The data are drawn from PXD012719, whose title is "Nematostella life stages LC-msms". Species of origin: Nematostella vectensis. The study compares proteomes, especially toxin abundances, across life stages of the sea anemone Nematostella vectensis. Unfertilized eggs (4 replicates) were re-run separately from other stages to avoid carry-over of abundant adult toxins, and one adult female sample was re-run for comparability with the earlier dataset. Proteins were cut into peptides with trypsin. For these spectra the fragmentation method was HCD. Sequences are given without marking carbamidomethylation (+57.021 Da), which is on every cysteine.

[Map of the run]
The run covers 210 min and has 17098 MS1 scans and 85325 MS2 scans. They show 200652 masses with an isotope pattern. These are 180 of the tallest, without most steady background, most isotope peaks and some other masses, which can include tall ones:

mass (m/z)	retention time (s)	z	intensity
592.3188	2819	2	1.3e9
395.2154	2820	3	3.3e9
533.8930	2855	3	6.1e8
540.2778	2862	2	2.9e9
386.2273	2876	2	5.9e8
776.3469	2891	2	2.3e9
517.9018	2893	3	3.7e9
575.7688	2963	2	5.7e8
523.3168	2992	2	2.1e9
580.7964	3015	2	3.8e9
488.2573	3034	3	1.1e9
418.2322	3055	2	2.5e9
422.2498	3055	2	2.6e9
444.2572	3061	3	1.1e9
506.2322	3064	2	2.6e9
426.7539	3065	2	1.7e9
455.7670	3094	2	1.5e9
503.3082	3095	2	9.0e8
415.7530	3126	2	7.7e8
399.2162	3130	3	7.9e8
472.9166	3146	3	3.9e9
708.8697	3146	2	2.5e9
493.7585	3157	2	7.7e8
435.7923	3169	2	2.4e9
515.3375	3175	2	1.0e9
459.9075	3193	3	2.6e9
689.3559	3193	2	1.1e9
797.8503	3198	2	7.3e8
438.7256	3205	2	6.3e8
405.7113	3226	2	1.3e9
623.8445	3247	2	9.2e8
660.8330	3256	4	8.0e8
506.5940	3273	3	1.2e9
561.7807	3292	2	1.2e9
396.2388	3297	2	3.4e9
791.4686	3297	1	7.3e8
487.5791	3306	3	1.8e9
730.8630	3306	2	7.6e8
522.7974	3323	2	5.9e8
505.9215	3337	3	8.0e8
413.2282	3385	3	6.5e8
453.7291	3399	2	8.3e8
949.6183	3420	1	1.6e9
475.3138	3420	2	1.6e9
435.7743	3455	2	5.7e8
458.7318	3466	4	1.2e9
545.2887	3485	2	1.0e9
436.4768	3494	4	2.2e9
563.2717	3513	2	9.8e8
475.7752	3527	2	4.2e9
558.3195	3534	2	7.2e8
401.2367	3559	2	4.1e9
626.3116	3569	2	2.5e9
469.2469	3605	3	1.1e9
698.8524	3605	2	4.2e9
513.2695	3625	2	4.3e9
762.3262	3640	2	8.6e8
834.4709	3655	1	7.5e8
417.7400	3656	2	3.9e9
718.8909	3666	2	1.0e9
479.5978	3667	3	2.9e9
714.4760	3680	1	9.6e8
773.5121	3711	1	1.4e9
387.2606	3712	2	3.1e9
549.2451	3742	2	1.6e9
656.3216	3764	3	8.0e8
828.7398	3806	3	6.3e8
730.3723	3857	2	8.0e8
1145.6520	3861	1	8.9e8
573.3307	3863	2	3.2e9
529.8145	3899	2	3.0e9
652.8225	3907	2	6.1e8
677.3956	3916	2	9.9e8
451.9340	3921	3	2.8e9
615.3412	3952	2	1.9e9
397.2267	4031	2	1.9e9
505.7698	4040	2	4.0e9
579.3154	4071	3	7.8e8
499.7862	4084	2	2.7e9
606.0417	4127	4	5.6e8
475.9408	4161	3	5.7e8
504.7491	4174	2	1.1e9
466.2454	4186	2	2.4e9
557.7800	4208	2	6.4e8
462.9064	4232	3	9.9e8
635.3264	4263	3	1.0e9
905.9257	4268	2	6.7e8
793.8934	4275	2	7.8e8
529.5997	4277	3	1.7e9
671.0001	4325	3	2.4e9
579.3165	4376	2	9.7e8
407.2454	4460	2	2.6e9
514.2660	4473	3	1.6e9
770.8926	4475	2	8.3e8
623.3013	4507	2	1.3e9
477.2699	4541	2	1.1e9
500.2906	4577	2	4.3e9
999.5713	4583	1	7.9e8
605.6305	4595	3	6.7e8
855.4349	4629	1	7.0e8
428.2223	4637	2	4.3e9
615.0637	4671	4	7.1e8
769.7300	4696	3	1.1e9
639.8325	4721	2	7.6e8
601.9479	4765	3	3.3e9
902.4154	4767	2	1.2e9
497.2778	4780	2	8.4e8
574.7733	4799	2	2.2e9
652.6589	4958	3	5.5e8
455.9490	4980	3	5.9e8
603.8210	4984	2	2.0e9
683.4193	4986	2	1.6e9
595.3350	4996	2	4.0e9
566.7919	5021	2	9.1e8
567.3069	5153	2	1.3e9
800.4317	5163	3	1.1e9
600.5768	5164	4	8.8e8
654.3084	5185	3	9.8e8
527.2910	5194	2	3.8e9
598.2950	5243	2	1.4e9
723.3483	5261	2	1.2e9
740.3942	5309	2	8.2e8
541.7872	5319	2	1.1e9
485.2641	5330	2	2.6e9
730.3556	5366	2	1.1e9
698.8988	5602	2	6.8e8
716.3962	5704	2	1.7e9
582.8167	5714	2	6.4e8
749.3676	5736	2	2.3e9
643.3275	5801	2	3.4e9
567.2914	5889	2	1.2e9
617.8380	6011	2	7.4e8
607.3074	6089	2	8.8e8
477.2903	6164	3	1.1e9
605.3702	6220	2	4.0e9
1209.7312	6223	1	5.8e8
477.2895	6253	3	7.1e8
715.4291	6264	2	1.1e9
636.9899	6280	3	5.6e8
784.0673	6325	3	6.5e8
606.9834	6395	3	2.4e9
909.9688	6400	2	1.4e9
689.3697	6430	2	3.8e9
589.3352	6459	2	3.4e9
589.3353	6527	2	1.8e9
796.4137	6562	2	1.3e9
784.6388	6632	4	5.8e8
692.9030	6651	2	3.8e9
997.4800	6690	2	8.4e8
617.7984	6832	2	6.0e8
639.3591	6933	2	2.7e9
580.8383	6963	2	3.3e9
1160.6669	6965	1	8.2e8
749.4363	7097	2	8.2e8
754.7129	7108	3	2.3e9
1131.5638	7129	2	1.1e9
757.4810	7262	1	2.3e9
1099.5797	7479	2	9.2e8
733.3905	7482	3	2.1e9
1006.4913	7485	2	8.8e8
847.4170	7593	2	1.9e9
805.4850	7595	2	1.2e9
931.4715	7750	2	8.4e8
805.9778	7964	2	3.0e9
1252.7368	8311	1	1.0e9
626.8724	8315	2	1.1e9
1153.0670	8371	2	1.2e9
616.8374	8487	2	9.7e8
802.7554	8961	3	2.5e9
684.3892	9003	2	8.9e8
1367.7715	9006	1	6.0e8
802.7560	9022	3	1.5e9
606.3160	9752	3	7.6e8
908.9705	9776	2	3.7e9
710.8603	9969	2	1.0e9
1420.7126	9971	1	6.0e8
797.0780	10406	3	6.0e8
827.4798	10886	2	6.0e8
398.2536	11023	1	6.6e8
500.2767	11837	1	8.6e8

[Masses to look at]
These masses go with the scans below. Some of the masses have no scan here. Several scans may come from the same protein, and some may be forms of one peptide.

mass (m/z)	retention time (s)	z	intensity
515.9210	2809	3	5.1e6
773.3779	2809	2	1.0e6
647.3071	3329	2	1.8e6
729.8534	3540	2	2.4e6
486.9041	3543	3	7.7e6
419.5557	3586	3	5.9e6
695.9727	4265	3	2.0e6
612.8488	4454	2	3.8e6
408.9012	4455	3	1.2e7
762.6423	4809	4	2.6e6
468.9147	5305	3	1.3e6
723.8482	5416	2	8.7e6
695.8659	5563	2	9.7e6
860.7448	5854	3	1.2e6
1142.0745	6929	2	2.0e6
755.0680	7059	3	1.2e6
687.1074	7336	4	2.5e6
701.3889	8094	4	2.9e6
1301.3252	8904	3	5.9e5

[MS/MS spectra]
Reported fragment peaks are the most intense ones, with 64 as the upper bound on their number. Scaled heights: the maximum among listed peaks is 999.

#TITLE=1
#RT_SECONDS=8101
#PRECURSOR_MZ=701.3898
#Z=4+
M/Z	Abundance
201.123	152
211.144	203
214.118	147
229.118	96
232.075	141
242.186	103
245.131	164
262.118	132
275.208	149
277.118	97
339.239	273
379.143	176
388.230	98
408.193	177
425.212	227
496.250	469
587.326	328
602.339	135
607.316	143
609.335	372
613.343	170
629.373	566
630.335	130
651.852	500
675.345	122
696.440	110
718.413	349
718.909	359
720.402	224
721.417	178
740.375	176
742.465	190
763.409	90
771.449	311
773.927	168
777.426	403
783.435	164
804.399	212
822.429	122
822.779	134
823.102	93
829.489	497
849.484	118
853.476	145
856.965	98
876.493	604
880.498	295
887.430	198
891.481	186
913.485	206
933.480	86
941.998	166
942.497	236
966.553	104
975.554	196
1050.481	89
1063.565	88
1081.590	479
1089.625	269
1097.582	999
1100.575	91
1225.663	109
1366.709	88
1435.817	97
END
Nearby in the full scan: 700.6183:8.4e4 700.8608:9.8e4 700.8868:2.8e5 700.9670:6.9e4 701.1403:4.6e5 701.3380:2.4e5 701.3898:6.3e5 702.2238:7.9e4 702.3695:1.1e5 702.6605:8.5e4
ID: LLHDQIGVVNFEPLKPLFMLAYSR at M+2
P(correct): 0.99
Runners-up: -
From: Coatomer subunit alpha (NEMVEDRAFT_v1g187173, A7S9A4)
Ions assigned: 425.212: y3, 496.250: y4, 609.335: y5, 740.375: y6, 887.430: y7, 1097.582: y9, 1225.663: y10, 613.343: y10^2, 1435.817: y12, 718.413: y12^2, 913.485: y15^2, 607.316: b5, 720.402: b6, 777.426: b7, 876.493: b8, 975.554: b9, 408.193: y3-NH3, 773.927: y13-H2O^2, 339.239: int PLK, 602.339: int PLFML, 696.440: int PLKPLF, 718.909: y12^2 13C

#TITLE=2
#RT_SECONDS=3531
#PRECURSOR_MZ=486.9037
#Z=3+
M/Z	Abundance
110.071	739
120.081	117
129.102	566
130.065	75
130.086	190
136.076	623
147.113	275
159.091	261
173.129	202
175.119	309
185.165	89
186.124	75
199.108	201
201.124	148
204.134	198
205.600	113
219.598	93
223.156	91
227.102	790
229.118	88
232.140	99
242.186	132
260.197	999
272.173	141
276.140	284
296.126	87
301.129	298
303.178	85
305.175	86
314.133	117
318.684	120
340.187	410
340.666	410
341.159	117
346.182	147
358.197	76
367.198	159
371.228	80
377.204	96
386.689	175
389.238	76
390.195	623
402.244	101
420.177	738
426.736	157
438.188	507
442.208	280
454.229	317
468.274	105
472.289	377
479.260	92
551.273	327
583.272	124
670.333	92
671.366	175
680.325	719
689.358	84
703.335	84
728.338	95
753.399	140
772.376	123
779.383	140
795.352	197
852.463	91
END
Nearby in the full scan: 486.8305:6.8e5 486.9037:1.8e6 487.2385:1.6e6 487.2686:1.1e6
ID: HYHLLDPESYGK
P(correct): 0.99
Runners-up: -
From: phosphoethanolamine N-methyltransferase (NEMVEDRAFT_v1g164983, A7S0M9)
Ions assigned: 147.113: y1, 204.134: y2, 367.198: y3, 454.229: y4, 583.272: y5, 680.325: y6, 340.666: y6^2, 795.352: y7, 301.129: b2, 438.188: b3, 219.598: b3^2, 551.273: b4, 276.140: b4^2, 779.383: b6, 390.195: b6^2, 129.102: y1-H2O, 130.086: y1-NH3, 186.124: y2-H2O, 420.177: b3-H2O, 199.108: int PE-CO, 201.124: int LD-CO, 227.102: int PE, 229.118: int LD, 296.126: int PES-H2O, 314.133: int PES, 479.260: int HLLD, 110.071: immonium H, 136.076: immonium Y

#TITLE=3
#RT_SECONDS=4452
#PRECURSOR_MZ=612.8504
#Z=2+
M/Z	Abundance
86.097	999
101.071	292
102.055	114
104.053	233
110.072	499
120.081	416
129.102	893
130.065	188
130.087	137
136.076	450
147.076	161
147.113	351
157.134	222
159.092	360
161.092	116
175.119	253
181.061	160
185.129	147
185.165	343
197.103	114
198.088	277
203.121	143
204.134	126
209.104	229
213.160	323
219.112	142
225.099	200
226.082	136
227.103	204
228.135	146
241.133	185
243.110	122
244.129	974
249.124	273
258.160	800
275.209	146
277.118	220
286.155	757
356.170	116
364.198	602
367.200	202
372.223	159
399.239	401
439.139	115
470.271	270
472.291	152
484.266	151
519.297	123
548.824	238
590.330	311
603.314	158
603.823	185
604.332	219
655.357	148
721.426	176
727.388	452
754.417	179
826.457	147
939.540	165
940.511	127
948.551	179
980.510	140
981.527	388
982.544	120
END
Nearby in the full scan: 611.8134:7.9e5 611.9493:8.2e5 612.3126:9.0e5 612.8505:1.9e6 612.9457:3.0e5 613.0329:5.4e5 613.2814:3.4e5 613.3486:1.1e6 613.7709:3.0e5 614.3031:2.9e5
ID: WVLVHAFKPQ
P(correct): 0.99
Runners-up: -
From: phosphoethanolamine N-methyltransferase (NEMVEDRAFT_v1g164983, A7S0M9)
Ions assigned: 147.076: y1, 244.129: y2, 372.223: y3, 519.297: y4, 590.330: y5, 727.388: y6, 364.198: y6^2, 826.457: y7, 939.540: y8, 470.271: y8^2, 286.155: b2, 399.239: b3, 227.103: y2-NH3, 258.160: a2, 604.332: parent-NH3^2, 185.165: int VL-CO, 209.104: int HA, 213.160: int VL, 219.112: int AF, 356.170: int HAF, 484.266: int HAFK, 86.097: immonium L/I, 101.071: immonium Q, 110.072: immonium H, 120.081: immonium F, 159.092: immonium W

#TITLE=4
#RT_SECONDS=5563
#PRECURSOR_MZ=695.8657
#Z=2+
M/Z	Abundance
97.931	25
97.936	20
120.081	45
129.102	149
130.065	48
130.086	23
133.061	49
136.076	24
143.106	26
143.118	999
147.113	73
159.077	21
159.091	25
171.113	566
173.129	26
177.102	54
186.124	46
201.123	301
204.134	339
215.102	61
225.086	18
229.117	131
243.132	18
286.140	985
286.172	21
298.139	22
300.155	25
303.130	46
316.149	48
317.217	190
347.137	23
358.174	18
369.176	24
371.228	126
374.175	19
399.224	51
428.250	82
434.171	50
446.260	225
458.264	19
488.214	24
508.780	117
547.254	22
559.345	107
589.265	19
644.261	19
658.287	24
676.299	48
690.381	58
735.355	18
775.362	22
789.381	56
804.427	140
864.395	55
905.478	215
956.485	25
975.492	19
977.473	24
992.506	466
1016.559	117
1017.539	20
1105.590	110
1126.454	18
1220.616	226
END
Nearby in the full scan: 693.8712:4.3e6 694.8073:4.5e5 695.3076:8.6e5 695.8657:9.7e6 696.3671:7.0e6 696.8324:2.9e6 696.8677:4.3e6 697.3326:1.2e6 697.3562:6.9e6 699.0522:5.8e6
ID: AVDLSTNMIEIGK
P(correct): 0.99
Runners-up: -
From: phosphoethanolamine N-methyltransferase (NEMVEDRAFT_v1g164983, A7S0M9)
Ions assigned: 147.113: y1, 204.134: y2, 317.217: y3, 446.260: y4, 559.345: y5, 690.381: y6, 804.427: y7, 905.478: y8, 992.506: y9, 1105.590: y10, 1220.616: y11, 171.113: b2, 286.140: b3, 399.224: b4, 129.102: y1-H2O, 130.086: y1-NH3, 186.124: y2-H2O, 428.250: y4-H2O, 143.118: a2, 371.228: a4, 173.129: int LS-CO, 201.123: int LS, 215.102: int VD, 229.117: int DL, 243.132: int IE, 298.139: int DLS-H2O, 300.155: int EIG, 303.130: int STN, 316.149: int DLS, 347.137: int TNM, 374.175: int MIE, 434.171: int STNM, 488.214: int NMIE

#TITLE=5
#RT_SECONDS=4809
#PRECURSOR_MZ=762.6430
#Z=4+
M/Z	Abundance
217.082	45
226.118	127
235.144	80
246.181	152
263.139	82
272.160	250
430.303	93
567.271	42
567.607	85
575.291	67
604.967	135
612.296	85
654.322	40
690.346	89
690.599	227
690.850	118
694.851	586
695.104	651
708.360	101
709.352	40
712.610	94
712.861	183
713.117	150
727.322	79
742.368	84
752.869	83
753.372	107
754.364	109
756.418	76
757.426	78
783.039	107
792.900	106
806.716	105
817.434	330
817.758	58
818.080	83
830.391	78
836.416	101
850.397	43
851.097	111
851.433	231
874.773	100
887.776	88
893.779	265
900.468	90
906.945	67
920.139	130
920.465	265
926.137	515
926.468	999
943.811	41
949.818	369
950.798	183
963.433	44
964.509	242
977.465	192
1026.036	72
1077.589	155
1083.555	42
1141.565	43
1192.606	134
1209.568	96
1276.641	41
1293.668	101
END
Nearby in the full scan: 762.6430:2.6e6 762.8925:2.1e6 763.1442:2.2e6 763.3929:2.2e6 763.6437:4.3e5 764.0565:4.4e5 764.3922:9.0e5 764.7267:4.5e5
ID: TVAPGATGLDDHLKSPGHTDLFGQSDAIVK
P(correct): 0.99
Runners-up: -
From: Coatomer subunit alpha (NEMVEDRAFT_v1g187173, A7S9A4)
Ions assigned: 246.181: y2, 430.303: y4, 817.434: y8, 964.509: y9, 1077.589: y10, 1192.606: y11, 1293.668: y12, 792.900: y15^2, 836.416: y16^2, 900.468: y17^2, 851.097: y24^3, 874.773: y25^3, 893.779: y26^3, 926.137: y27^3, 694.851: y27^4, 949.818: y28^3, 712.610: y28^4, 272.160: b3, 1276.641: y12-NH3, 977.465: b20-NH3^2, 226.118: int APG, 695.104: y27^4 13C, 712.861: y28^4 13C, 713.117: y28^4 13C2, 851.433: y24^3 13C, 926.468: y27^3 13C

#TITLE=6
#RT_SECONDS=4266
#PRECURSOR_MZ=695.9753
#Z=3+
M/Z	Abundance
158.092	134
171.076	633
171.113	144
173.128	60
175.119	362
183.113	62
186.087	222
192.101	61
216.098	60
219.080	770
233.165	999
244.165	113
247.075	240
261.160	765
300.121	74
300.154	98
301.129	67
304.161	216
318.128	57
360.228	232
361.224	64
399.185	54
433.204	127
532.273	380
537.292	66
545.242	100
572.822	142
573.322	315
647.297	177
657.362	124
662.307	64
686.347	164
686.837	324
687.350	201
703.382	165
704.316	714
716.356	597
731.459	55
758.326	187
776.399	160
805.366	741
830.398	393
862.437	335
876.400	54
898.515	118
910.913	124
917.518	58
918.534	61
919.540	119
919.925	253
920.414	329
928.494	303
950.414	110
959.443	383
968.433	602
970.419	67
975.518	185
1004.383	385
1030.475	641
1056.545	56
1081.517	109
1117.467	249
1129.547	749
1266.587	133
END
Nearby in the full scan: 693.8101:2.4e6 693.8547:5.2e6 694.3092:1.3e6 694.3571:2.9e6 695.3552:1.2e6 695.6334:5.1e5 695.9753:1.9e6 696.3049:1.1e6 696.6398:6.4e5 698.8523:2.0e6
ID: DMSGQYHNALYTGDVEER at M+1
P(correct): 0.99
Runners-up: -
From: Coatomer subunit alpha (NEMVEDRAFT_v1g187173, A7S9A4)
Ions assigned: 175.119: y1, 304.161: y2, 433.204: y3, 532.273: y4, 647.297: y5, 704.316: y6, 805.366: y7, 968.433: y8, 1081.517: y9, 1266.587: y11, 876.400: y15^2, 919.925: y16^2, 247.075: b2, 1004.383: b9, 1117.467: b10, 158.092: y1-NH3, 950.414: y8-H2O, 910.913: y16-H2O^2, 219.080: a2

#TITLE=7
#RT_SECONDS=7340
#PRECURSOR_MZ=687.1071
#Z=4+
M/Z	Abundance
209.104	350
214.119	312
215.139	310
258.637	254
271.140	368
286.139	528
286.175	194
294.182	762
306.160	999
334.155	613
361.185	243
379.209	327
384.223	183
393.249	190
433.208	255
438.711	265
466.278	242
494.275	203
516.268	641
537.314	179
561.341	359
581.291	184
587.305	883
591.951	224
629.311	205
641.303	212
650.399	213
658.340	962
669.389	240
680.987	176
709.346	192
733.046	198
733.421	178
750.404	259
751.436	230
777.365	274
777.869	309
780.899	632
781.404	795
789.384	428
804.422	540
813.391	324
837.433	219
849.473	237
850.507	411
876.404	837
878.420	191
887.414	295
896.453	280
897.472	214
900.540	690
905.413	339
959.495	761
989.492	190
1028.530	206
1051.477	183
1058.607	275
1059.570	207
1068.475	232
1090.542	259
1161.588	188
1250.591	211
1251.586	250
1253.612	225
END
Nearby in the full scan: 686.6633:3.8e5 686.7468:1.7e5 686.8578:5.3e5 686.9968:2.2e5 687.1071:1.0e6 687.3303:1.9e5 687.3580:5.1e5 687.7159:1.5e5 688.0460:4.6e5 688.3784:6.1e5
ID: FWTIAAHPTLNLFAAGHDSGMIVFK at M+1
P(correct): 0.90
Runners-up: -
From: Coatomer subunit alpha (NEMVEDRAFT_v1g187173, A7S9A4)
Ions assigned: 294.182: y2, 393.249: y3, 896.453: y8, 1090.542: y10, 581.291: y11^2, 959.495: y18^2, 733.046: y21^3, 804.422: y23^3, 334.155: b2, 306.160: a2, 286.175: int TIA

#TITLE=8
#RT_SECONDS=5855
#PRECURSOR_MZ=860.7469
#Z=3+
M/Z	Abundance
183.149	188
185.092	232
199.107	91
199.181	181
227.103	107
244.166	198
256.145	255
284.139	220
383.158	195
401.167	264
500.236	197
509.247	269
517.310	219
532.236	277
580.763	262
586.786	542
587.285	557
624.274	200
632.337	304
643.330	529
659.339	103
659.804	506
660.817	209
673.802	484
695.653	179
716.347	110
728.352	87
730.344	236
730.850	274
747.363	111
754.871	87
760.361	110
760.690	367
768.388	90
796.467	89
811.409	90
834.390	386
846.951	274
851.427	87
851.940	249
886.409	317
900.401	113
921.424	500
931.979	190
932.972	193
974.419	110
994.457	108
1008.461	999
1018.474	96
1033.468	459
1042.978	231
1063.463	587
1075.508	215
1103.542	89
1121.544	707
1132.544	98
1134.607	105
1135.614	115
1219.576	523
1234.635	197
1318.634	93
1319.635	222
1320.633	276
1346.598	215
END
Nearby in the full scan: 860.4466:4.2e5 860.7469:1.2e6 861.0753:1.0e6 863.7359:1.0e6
ID: TTFFHHEYPWILSSSDDQTIR
P(correct): 0.99
Runners-up: -
From: Coatomer subunit alpha (NEMVEDRAFT_v1g187173, A7S9A4)
Ions assigned: 517.310: y4, 632.337: y5, 747.363: y6, 834.390: y7, 921.424: y8, 1008.461: y9, 1121.544: y10, 1234.635: y11, 900.401: b7, 1063.463: b8, 532.236: b8^2, 580.763: b9^2, 1346.598: b10, 673.802: b10^2, 730.344: b11^2, 1103.542: y10-H2O, 185.092: b2-H2O, 730.850: b11^2 13C

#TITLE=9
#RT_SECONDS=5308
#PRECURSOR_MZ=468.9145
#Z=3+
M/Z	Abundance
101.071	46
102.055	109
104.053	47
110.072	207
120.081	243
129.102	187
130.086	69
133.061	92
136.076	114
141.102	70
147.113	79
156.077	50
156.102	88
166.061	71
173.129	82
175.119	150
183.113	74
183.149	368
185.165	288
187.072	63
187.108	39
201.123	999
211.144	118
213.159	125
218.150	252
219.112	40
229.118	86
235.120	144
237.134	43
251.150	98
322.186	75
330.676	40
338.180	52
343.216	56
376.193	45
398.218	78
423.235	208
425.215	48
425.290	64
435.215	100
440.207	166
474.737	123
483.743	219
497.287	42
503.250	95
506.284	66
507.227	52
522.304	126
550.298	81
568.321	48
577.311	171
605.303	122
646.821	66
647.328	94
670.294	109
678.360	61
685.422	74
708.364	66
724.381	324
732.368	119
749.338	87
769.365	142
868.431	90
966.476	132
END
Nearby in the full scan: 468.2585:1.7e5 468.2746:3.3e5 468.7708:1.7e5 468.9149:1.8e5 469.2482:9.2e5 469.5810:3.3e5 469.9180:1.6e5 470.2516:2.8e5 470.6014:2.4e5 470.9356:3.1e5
ID: DIPIPHGWGVDAK
P(correct): 0.98
Runners-up: -
From: Malate dehydrogenase (NEMVEDRAFT_v1g202059, A7RTU3)
Ions assigned: 147.113: y1, 218.150: y2, 338.180: y6^2, 732.368: y7, 435.215: y8^2, 966.476: y9, 483.743: y9^2, 229.118: b2, 129.102: y1-H2O, 130.086: y1-NH3, 474.737: y9-H2O^2, 201.123: a2, 110.072: immonium H
Probably co-isolated: IHFVAEGEVTFR/3 at m/z 468.91, with 175.119: y1, 251.150: b2, 322.186: y2, 398.218: b3, 423.235: y3, 497.287: b4, 522.304: y4, 568.321: b5, 708.364: y6

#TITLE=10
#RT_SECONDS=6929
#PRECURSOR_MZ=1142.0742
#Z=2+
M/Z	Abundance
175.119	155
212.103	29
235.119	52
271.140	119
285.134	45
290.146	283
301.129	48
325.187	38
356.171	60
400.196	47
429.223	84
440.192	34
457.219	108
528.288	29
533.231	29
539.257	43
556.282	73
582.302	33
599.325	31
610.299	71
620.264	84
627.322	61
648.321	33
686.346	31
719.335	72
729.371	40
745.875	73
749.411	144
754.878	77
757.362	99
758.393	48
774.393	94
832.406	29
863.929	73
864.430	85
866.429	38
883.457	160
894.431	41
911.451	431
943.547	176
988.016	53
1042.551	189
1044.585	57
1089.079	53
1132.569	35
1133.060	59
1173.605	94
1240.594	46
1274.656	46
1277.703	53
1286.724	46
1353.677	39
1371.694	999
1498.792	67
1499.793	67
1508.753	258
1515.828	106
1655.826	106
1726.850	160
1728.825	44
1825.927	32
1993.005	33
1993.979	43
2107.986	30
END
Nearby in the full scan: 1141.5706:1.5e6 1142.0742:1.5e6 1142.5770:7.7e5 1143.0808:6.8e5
ID: GVNWVAFHPTMPLIVSGADDR at M+1
P(correct): 0.99
Runners-up: -
From: Coatomer subunit alpha (NEMVEDRAFT_v1g187173, A7S9A4)
Ions assigned: 175.119: y1, 290.146: y2, 533.231: y5, 620.264: y6, 719.335: y7, 1042.551: y10, 1371.694: y13, 686.346: y13^2, 1508.753: y14, 754.878: y14^2, 1655.826: y15, 1726.850: y16, 863.929: y16^2, 1825.927: y17, 271.140: b3, 457.219: b4, 556.282: b5, 627.322: b6, 774.393: b7, 911.451: b8, 1240.594: b11, 1993.005: b19, 1353.677: y13-H2O, 745.875: y14-H2O^2, 1993.979: y18-H2O, 440.192: b4-NH3, 539.257: b5-NH3, 610.299: b6-NH3, 757.362: b7-NH3, 894.431: b8-NH3, 429.223: a4, 599.325: a6, 883.457: a8, 1132.569: parent-H2O^2, 1133.060: parent-NH3^2, 235.119: int HP, 285.134: int FH, 301.129: int NW, 356.171: int AFH, 400.196: int VNW, 864.430: y16^2 13C

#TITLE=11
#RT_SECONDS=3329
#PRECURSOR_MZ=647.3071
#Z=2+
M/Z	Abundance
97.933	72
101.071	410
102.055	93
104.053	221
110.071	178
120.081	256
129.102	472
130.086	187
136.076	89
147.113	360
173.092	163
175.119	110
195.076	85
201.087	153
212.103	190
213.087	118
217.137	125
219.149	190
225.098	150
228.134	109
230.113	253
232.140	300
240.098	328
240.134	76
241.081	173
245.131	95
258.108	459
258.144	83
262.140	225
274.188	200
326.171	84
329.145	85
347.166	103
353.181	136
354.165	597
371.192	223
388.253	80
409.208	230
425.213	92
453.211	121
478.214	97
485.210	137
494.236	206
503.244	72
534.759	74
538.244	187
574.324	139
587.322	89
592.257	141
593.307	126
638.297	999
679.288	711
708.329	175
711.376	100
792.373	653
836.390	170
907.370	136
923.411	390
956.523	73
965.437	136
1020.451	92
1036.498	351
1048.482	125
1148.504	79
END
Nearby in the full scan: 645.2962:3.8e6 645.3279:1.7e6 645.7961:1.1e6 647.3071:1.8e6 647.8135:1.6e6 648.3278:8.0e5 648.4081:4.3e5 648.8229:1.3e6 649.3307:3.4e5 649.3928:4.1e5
ID: QELMLSNSEDK
P(correct): 0.90
Runners-up: -
From: Coatomer subunit alpha (NEMVEDRAFT_v1g187173, A7S9A4)
Ions assigned: 147.113: y1, 262.140: y2, 478.214: y4, 592.257: y5, 679.288: y6, 792.373: y7, 923.411: y8, 1036.498: y9, 258.108: b2, 371.192: b3, 129.102: y1-H2O, 130.086: y1-NH3, 1148.504: y10-NH3, 240.098: b2-H2O, 241.081: b2-NH3, 353.181: b3-H2O, 354.165: b3-NH3, 485.210: b4-NH3, 101.071: a1, 230.113: a2, 638.297: parent-H2O^2, 217.137: int LM-CO, 245.131: int LM, 102.055: immonium E, 104.053: immonium M

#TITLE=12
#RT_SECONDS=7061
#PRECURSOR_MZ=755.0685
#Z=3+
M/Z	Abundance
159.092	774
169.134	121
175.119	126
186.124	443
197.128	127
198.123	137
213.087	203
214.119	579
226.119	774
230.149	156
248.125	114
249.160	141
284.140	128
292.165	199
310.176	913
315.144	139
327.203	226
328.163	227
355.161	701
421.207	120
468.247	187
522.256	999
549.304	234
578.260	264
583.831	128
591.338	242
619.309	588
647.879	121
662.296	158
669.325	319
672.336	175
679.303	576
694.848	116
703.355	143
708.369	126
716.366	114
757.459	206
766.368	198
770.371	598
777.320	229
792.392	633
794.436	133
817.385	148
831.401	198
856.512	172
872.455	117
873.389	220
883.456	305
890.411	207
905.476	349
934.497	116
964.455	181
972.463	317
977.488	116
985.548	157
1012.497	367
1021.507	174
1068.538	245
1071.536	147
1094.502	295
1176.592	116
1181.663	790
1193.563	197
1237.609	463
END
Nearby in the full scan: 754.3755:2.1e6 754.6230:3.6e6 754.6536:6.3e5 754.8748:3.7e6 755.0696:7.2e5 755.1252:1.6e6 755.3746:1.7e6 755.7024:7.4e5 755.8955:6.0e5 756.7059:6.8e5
ID: TKNFDKLSFLYLITGNMEK at M+1
P(correct): 0.90
Runners-up: -
From: Coatomer subunit alpha (NEMVEDRAFT_v1g187173, A7S9A4)
Ions assigned: 578.260: y5, 679.303: y6, 792.392: y7, 905.476: y8, 1068.538: y9, 708.369: y12^2, 230.149: b2, 934.497: b8, 716.366: b6-H2O

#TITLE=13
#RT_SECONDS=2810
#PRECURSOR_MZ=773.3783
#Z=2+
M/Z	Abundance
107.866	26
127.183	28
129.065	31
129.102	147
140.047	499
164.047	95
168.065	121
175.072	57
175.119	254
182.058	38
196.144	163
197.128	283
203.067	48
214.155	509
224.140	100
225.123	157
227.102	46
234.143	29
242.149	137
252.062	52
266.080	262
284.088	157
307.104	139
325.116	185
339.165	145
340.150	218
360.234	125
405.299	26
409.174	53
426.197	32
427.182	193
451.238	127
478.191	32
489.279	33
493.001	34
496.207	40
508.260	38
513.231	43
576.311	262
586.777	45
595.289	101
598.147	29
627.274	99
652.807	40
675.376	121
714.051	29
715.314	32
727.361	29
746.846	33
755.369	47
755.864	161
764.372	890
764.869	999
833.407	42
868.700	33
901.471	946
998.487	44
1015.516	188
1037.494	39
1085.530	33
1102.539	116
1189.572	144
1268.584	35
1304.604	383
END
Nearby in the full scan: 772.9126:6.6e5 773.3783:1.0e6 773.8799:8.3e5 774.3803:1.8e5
ID: QIDSSNPEVSEGKR
P(correct): 0.99
Runners-up: -
From: Coatomer subunit alpha (NEMVEDRAFT_v1g187173, A7S9A4)
Ions assigned: 175.119: y1, 360.234: y3, 489.279: y4, 576.311: y5, 675.376: y6, 901.471: y8, 451.238: y8^2, 1015.516: y9, 508.260: y9^2, 1102.539: y10, 1189.572: y11, 595.289: y11^2, 1304.604: y12, 652.807: y12^2, 242.149: b2, 998.487: y9-NH3, 1085.530: y10-NH3, 586.777: y11-NH3^2, 224.140: b2-H2O, 225.123: b2-NH3, 339.165: b3-H2O, 340.150: b3-NH3, 426.197: b4-H2O, 427.182: b4-NH3, 513.231: b5-H2O, 627.274: b6-H2O, 214.155: a2, 764.372: parent-H2O^2, 764.869: parent-NH3^2, 175.072: int SS, 203.067: int DS, 227.102: int PE

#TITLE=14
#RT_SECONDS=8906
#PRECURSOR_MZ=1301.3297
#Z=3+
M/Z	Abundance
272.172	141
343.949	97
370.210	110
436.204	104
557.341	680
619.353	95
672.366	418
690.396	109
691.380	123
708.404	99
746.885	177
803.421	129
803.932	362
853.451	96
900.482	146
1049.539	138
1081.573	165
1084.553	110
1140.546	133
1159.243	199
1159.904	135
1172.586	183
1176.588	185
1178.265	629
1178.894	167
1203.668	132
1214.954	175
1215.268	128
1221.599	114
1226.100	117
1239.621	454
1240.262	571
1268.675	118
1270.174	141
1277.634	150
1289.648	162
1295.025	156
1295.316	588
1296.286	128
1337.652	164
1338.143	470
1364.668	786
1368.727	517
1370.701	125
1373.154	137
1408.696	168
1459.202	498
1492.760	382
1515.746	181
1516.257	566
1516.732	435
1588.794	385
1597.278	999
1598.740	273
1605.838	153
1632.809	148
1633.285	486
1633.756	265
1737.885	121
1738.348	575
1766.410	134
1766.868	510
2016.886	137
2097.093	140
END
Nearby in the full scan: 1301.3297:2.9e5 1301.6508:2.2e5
ID: ALGQGPLAYLTAASHGLTEEAEDIKSTFELDDATLPR at M+1
P(correct): 0.99
Runners-up: -
From: Coatomer subunit alpha (NEMVEDRAFT_v1g187173, A7S9A4)
Ions assigned: 272.172: y2, 557.341: y5, 672.366: y6, 900.482: y8, 1176.588: y10, 1277.634: y11, 1364.668: y12, 1492.760: y13, 746.885: y13^2, 1605.838: y14, 803.421: y14^2, 1140.546: y20^2, 1337.652: y24^2, 1373.154: y25^2, 1408.696: y26^2, 1459.202: y27^2, 1515.746: y28^2, 1597.278: y29^2, 1632.809: y30^2, 1737.885: y32^2, 1239.621: y35^3, 370.210: b4, 708.404: b8, 619.353: b7-H2O, 690.396: b8-H2O, 691.380: b8-NH3, 853.451: b9-H2O, 1295.316: parent-NH3^3, 1338.143: y24^2 13C, 1516.257: y28^2 13C

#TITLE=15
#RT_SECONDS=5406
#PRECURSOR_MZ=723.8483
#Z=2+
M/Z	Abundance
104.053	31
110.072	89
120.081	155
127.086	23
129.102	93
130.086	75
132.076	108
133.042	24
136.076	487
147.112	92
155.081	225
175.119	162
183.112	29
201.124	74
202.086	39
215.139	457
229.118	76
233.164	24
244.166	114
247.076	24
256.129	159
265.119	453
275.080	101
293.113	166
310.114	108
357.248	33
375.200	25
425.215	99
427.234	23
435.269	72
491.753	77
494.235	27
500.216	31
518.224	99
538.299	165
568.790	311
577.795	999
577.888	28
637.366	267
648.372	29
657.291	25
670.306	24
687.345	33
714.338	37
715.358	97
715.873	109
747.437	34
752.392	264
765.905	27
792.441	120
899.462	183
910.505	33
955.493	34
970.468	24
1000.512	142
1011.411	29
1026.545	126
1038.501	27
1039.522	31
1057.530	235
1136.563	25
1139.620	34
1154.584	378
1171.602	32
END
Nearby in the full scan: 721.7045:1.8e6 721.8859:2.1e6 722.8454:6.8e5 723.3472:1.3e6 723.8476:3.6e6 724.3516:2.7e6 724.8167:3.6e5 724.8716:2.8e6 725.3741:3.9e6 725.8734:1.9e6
ID: YEPGTFDVIYSR
P(correct): 0.99
Runners-up: -
From: phosphoethanolamine N-methyltransferase (NEMVEDRAFT_v1g164983, A7S0M9)
Ions assigned: 175.119: y1, 425.215: y3, 538.299: y4, 637.366: y5, 752.392: y6, 899.462: y7, 1000.512: y8, 1057.530: y9, 1154.584: y10, 577.795: y10^2, 293.113: b2, 491.753: y8-H2O^2, 1039.522: y9-H2O, 568.790: y10-H2O^2, 265.119: a2, 127.086: int PG-CO, 155.081: int PG, 256.129: int PGT, 518.224: int PGTFD, 120.081: immonium F, 136.076: immonium Y

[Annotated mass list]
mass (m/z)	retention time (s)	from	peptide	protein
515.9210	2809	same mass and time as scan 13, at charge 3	QIDSSNPEVSEGKR	Coatomer subunit alpha (A7S9A4)
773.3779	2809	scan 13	QIDSSNPEVSEGKR	Coatomer subunit alpha (A7S9A4)
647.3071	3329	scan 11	QELMLSNSEDK	Coatomer subunit alpha (A7S9A4)
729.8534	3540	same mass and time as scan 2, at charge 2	HYHLLDPESYGK	phosphoethanolamine N-methyltransferase (A7S0M9)
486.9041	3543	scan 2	HYHLLDPESYGK	phosphoethanolamine N-methyltransferase (A7S0M9)
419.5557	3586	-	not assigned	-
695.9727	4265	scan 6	DMSGQYHNALYTGDVEER at M+1	Coatomer subunit alpha (A7S9A4)
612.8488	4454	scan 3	WVLVHAFKPQ	phosphoethanolamine N-methyltransferase (A7S0M9)
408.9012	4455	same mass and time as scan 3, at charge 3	WVLVHAFKPQ	phosphoethanolamine N-methyltransferase (A7S0M9)
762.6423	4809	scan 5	TVAPGATGLDDHLKSPGHTDLFGQSDAIVK	Coatomer subunit alpha (A7S9A4)
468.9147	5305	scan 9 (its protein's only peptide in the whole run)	DIPIPHGWGVDAK	Malate dehydrogenase (A7RTU3) (rests on one peptide)
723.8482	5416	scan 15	YEPGTFDVIYSR	phosphoethanolamine N-methyltransferase (A7S0M9)
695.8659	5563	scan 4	AVDLSTNMIEIGK	phosphoethanolamine N-methyltransferase (A7S0M9)
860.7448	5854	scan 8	TTFFHHEYPWILSSSDDQTIR	Coatomer subunit alpha (A7S9A4)
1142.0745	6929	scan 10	GVNWVAFHPTMPLIVSGADDR at M+1	Coatomer subunit alpha (A7S9A4)
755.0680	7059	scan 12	TKNFDKLSFLYLITGNMEK at M+1	Coatomer subunit alpha (A7S9A4)
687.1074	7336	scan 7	FWTIAAHPTLNLFAAGHDSGMIVFK at M+1	Coatomer subunit alpha (A7S9A4)
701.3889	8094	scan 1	LLHDQIGVVNFEPLKPLFMLAYSR at M+2	Coatomer subunit alpha (A7S9A4)
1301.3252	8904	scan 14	ALGQGPLAYLTAASHGLTEEAEDIKSTFELDDATLPR at M+1	Coatomer subunit alpha (A7S9A4)

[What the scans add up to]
- Scans 1, 5, 6, 7, 8, 10, 11, 12, 13 and 14: 10 peptides of Coatomer subunit alpha (NEMVEDRAFT_v1g187173, A7S9A4). These scans cover residues 98-118, 171-200, 209-229, 263-273, 296-320, 402-415, 700-718, 731-748, 754-790 and 942-965 of its 1224 residues.
- Scans 2, 3, 4 and 15: 4 peptides of phosphoethanolamine N-methyltransferase (NEMVEDRAFT_v1g164983, A7S0M9). These scans cover residues 82-94, 117-128, 178-189 and 256-265 of its 265 residues.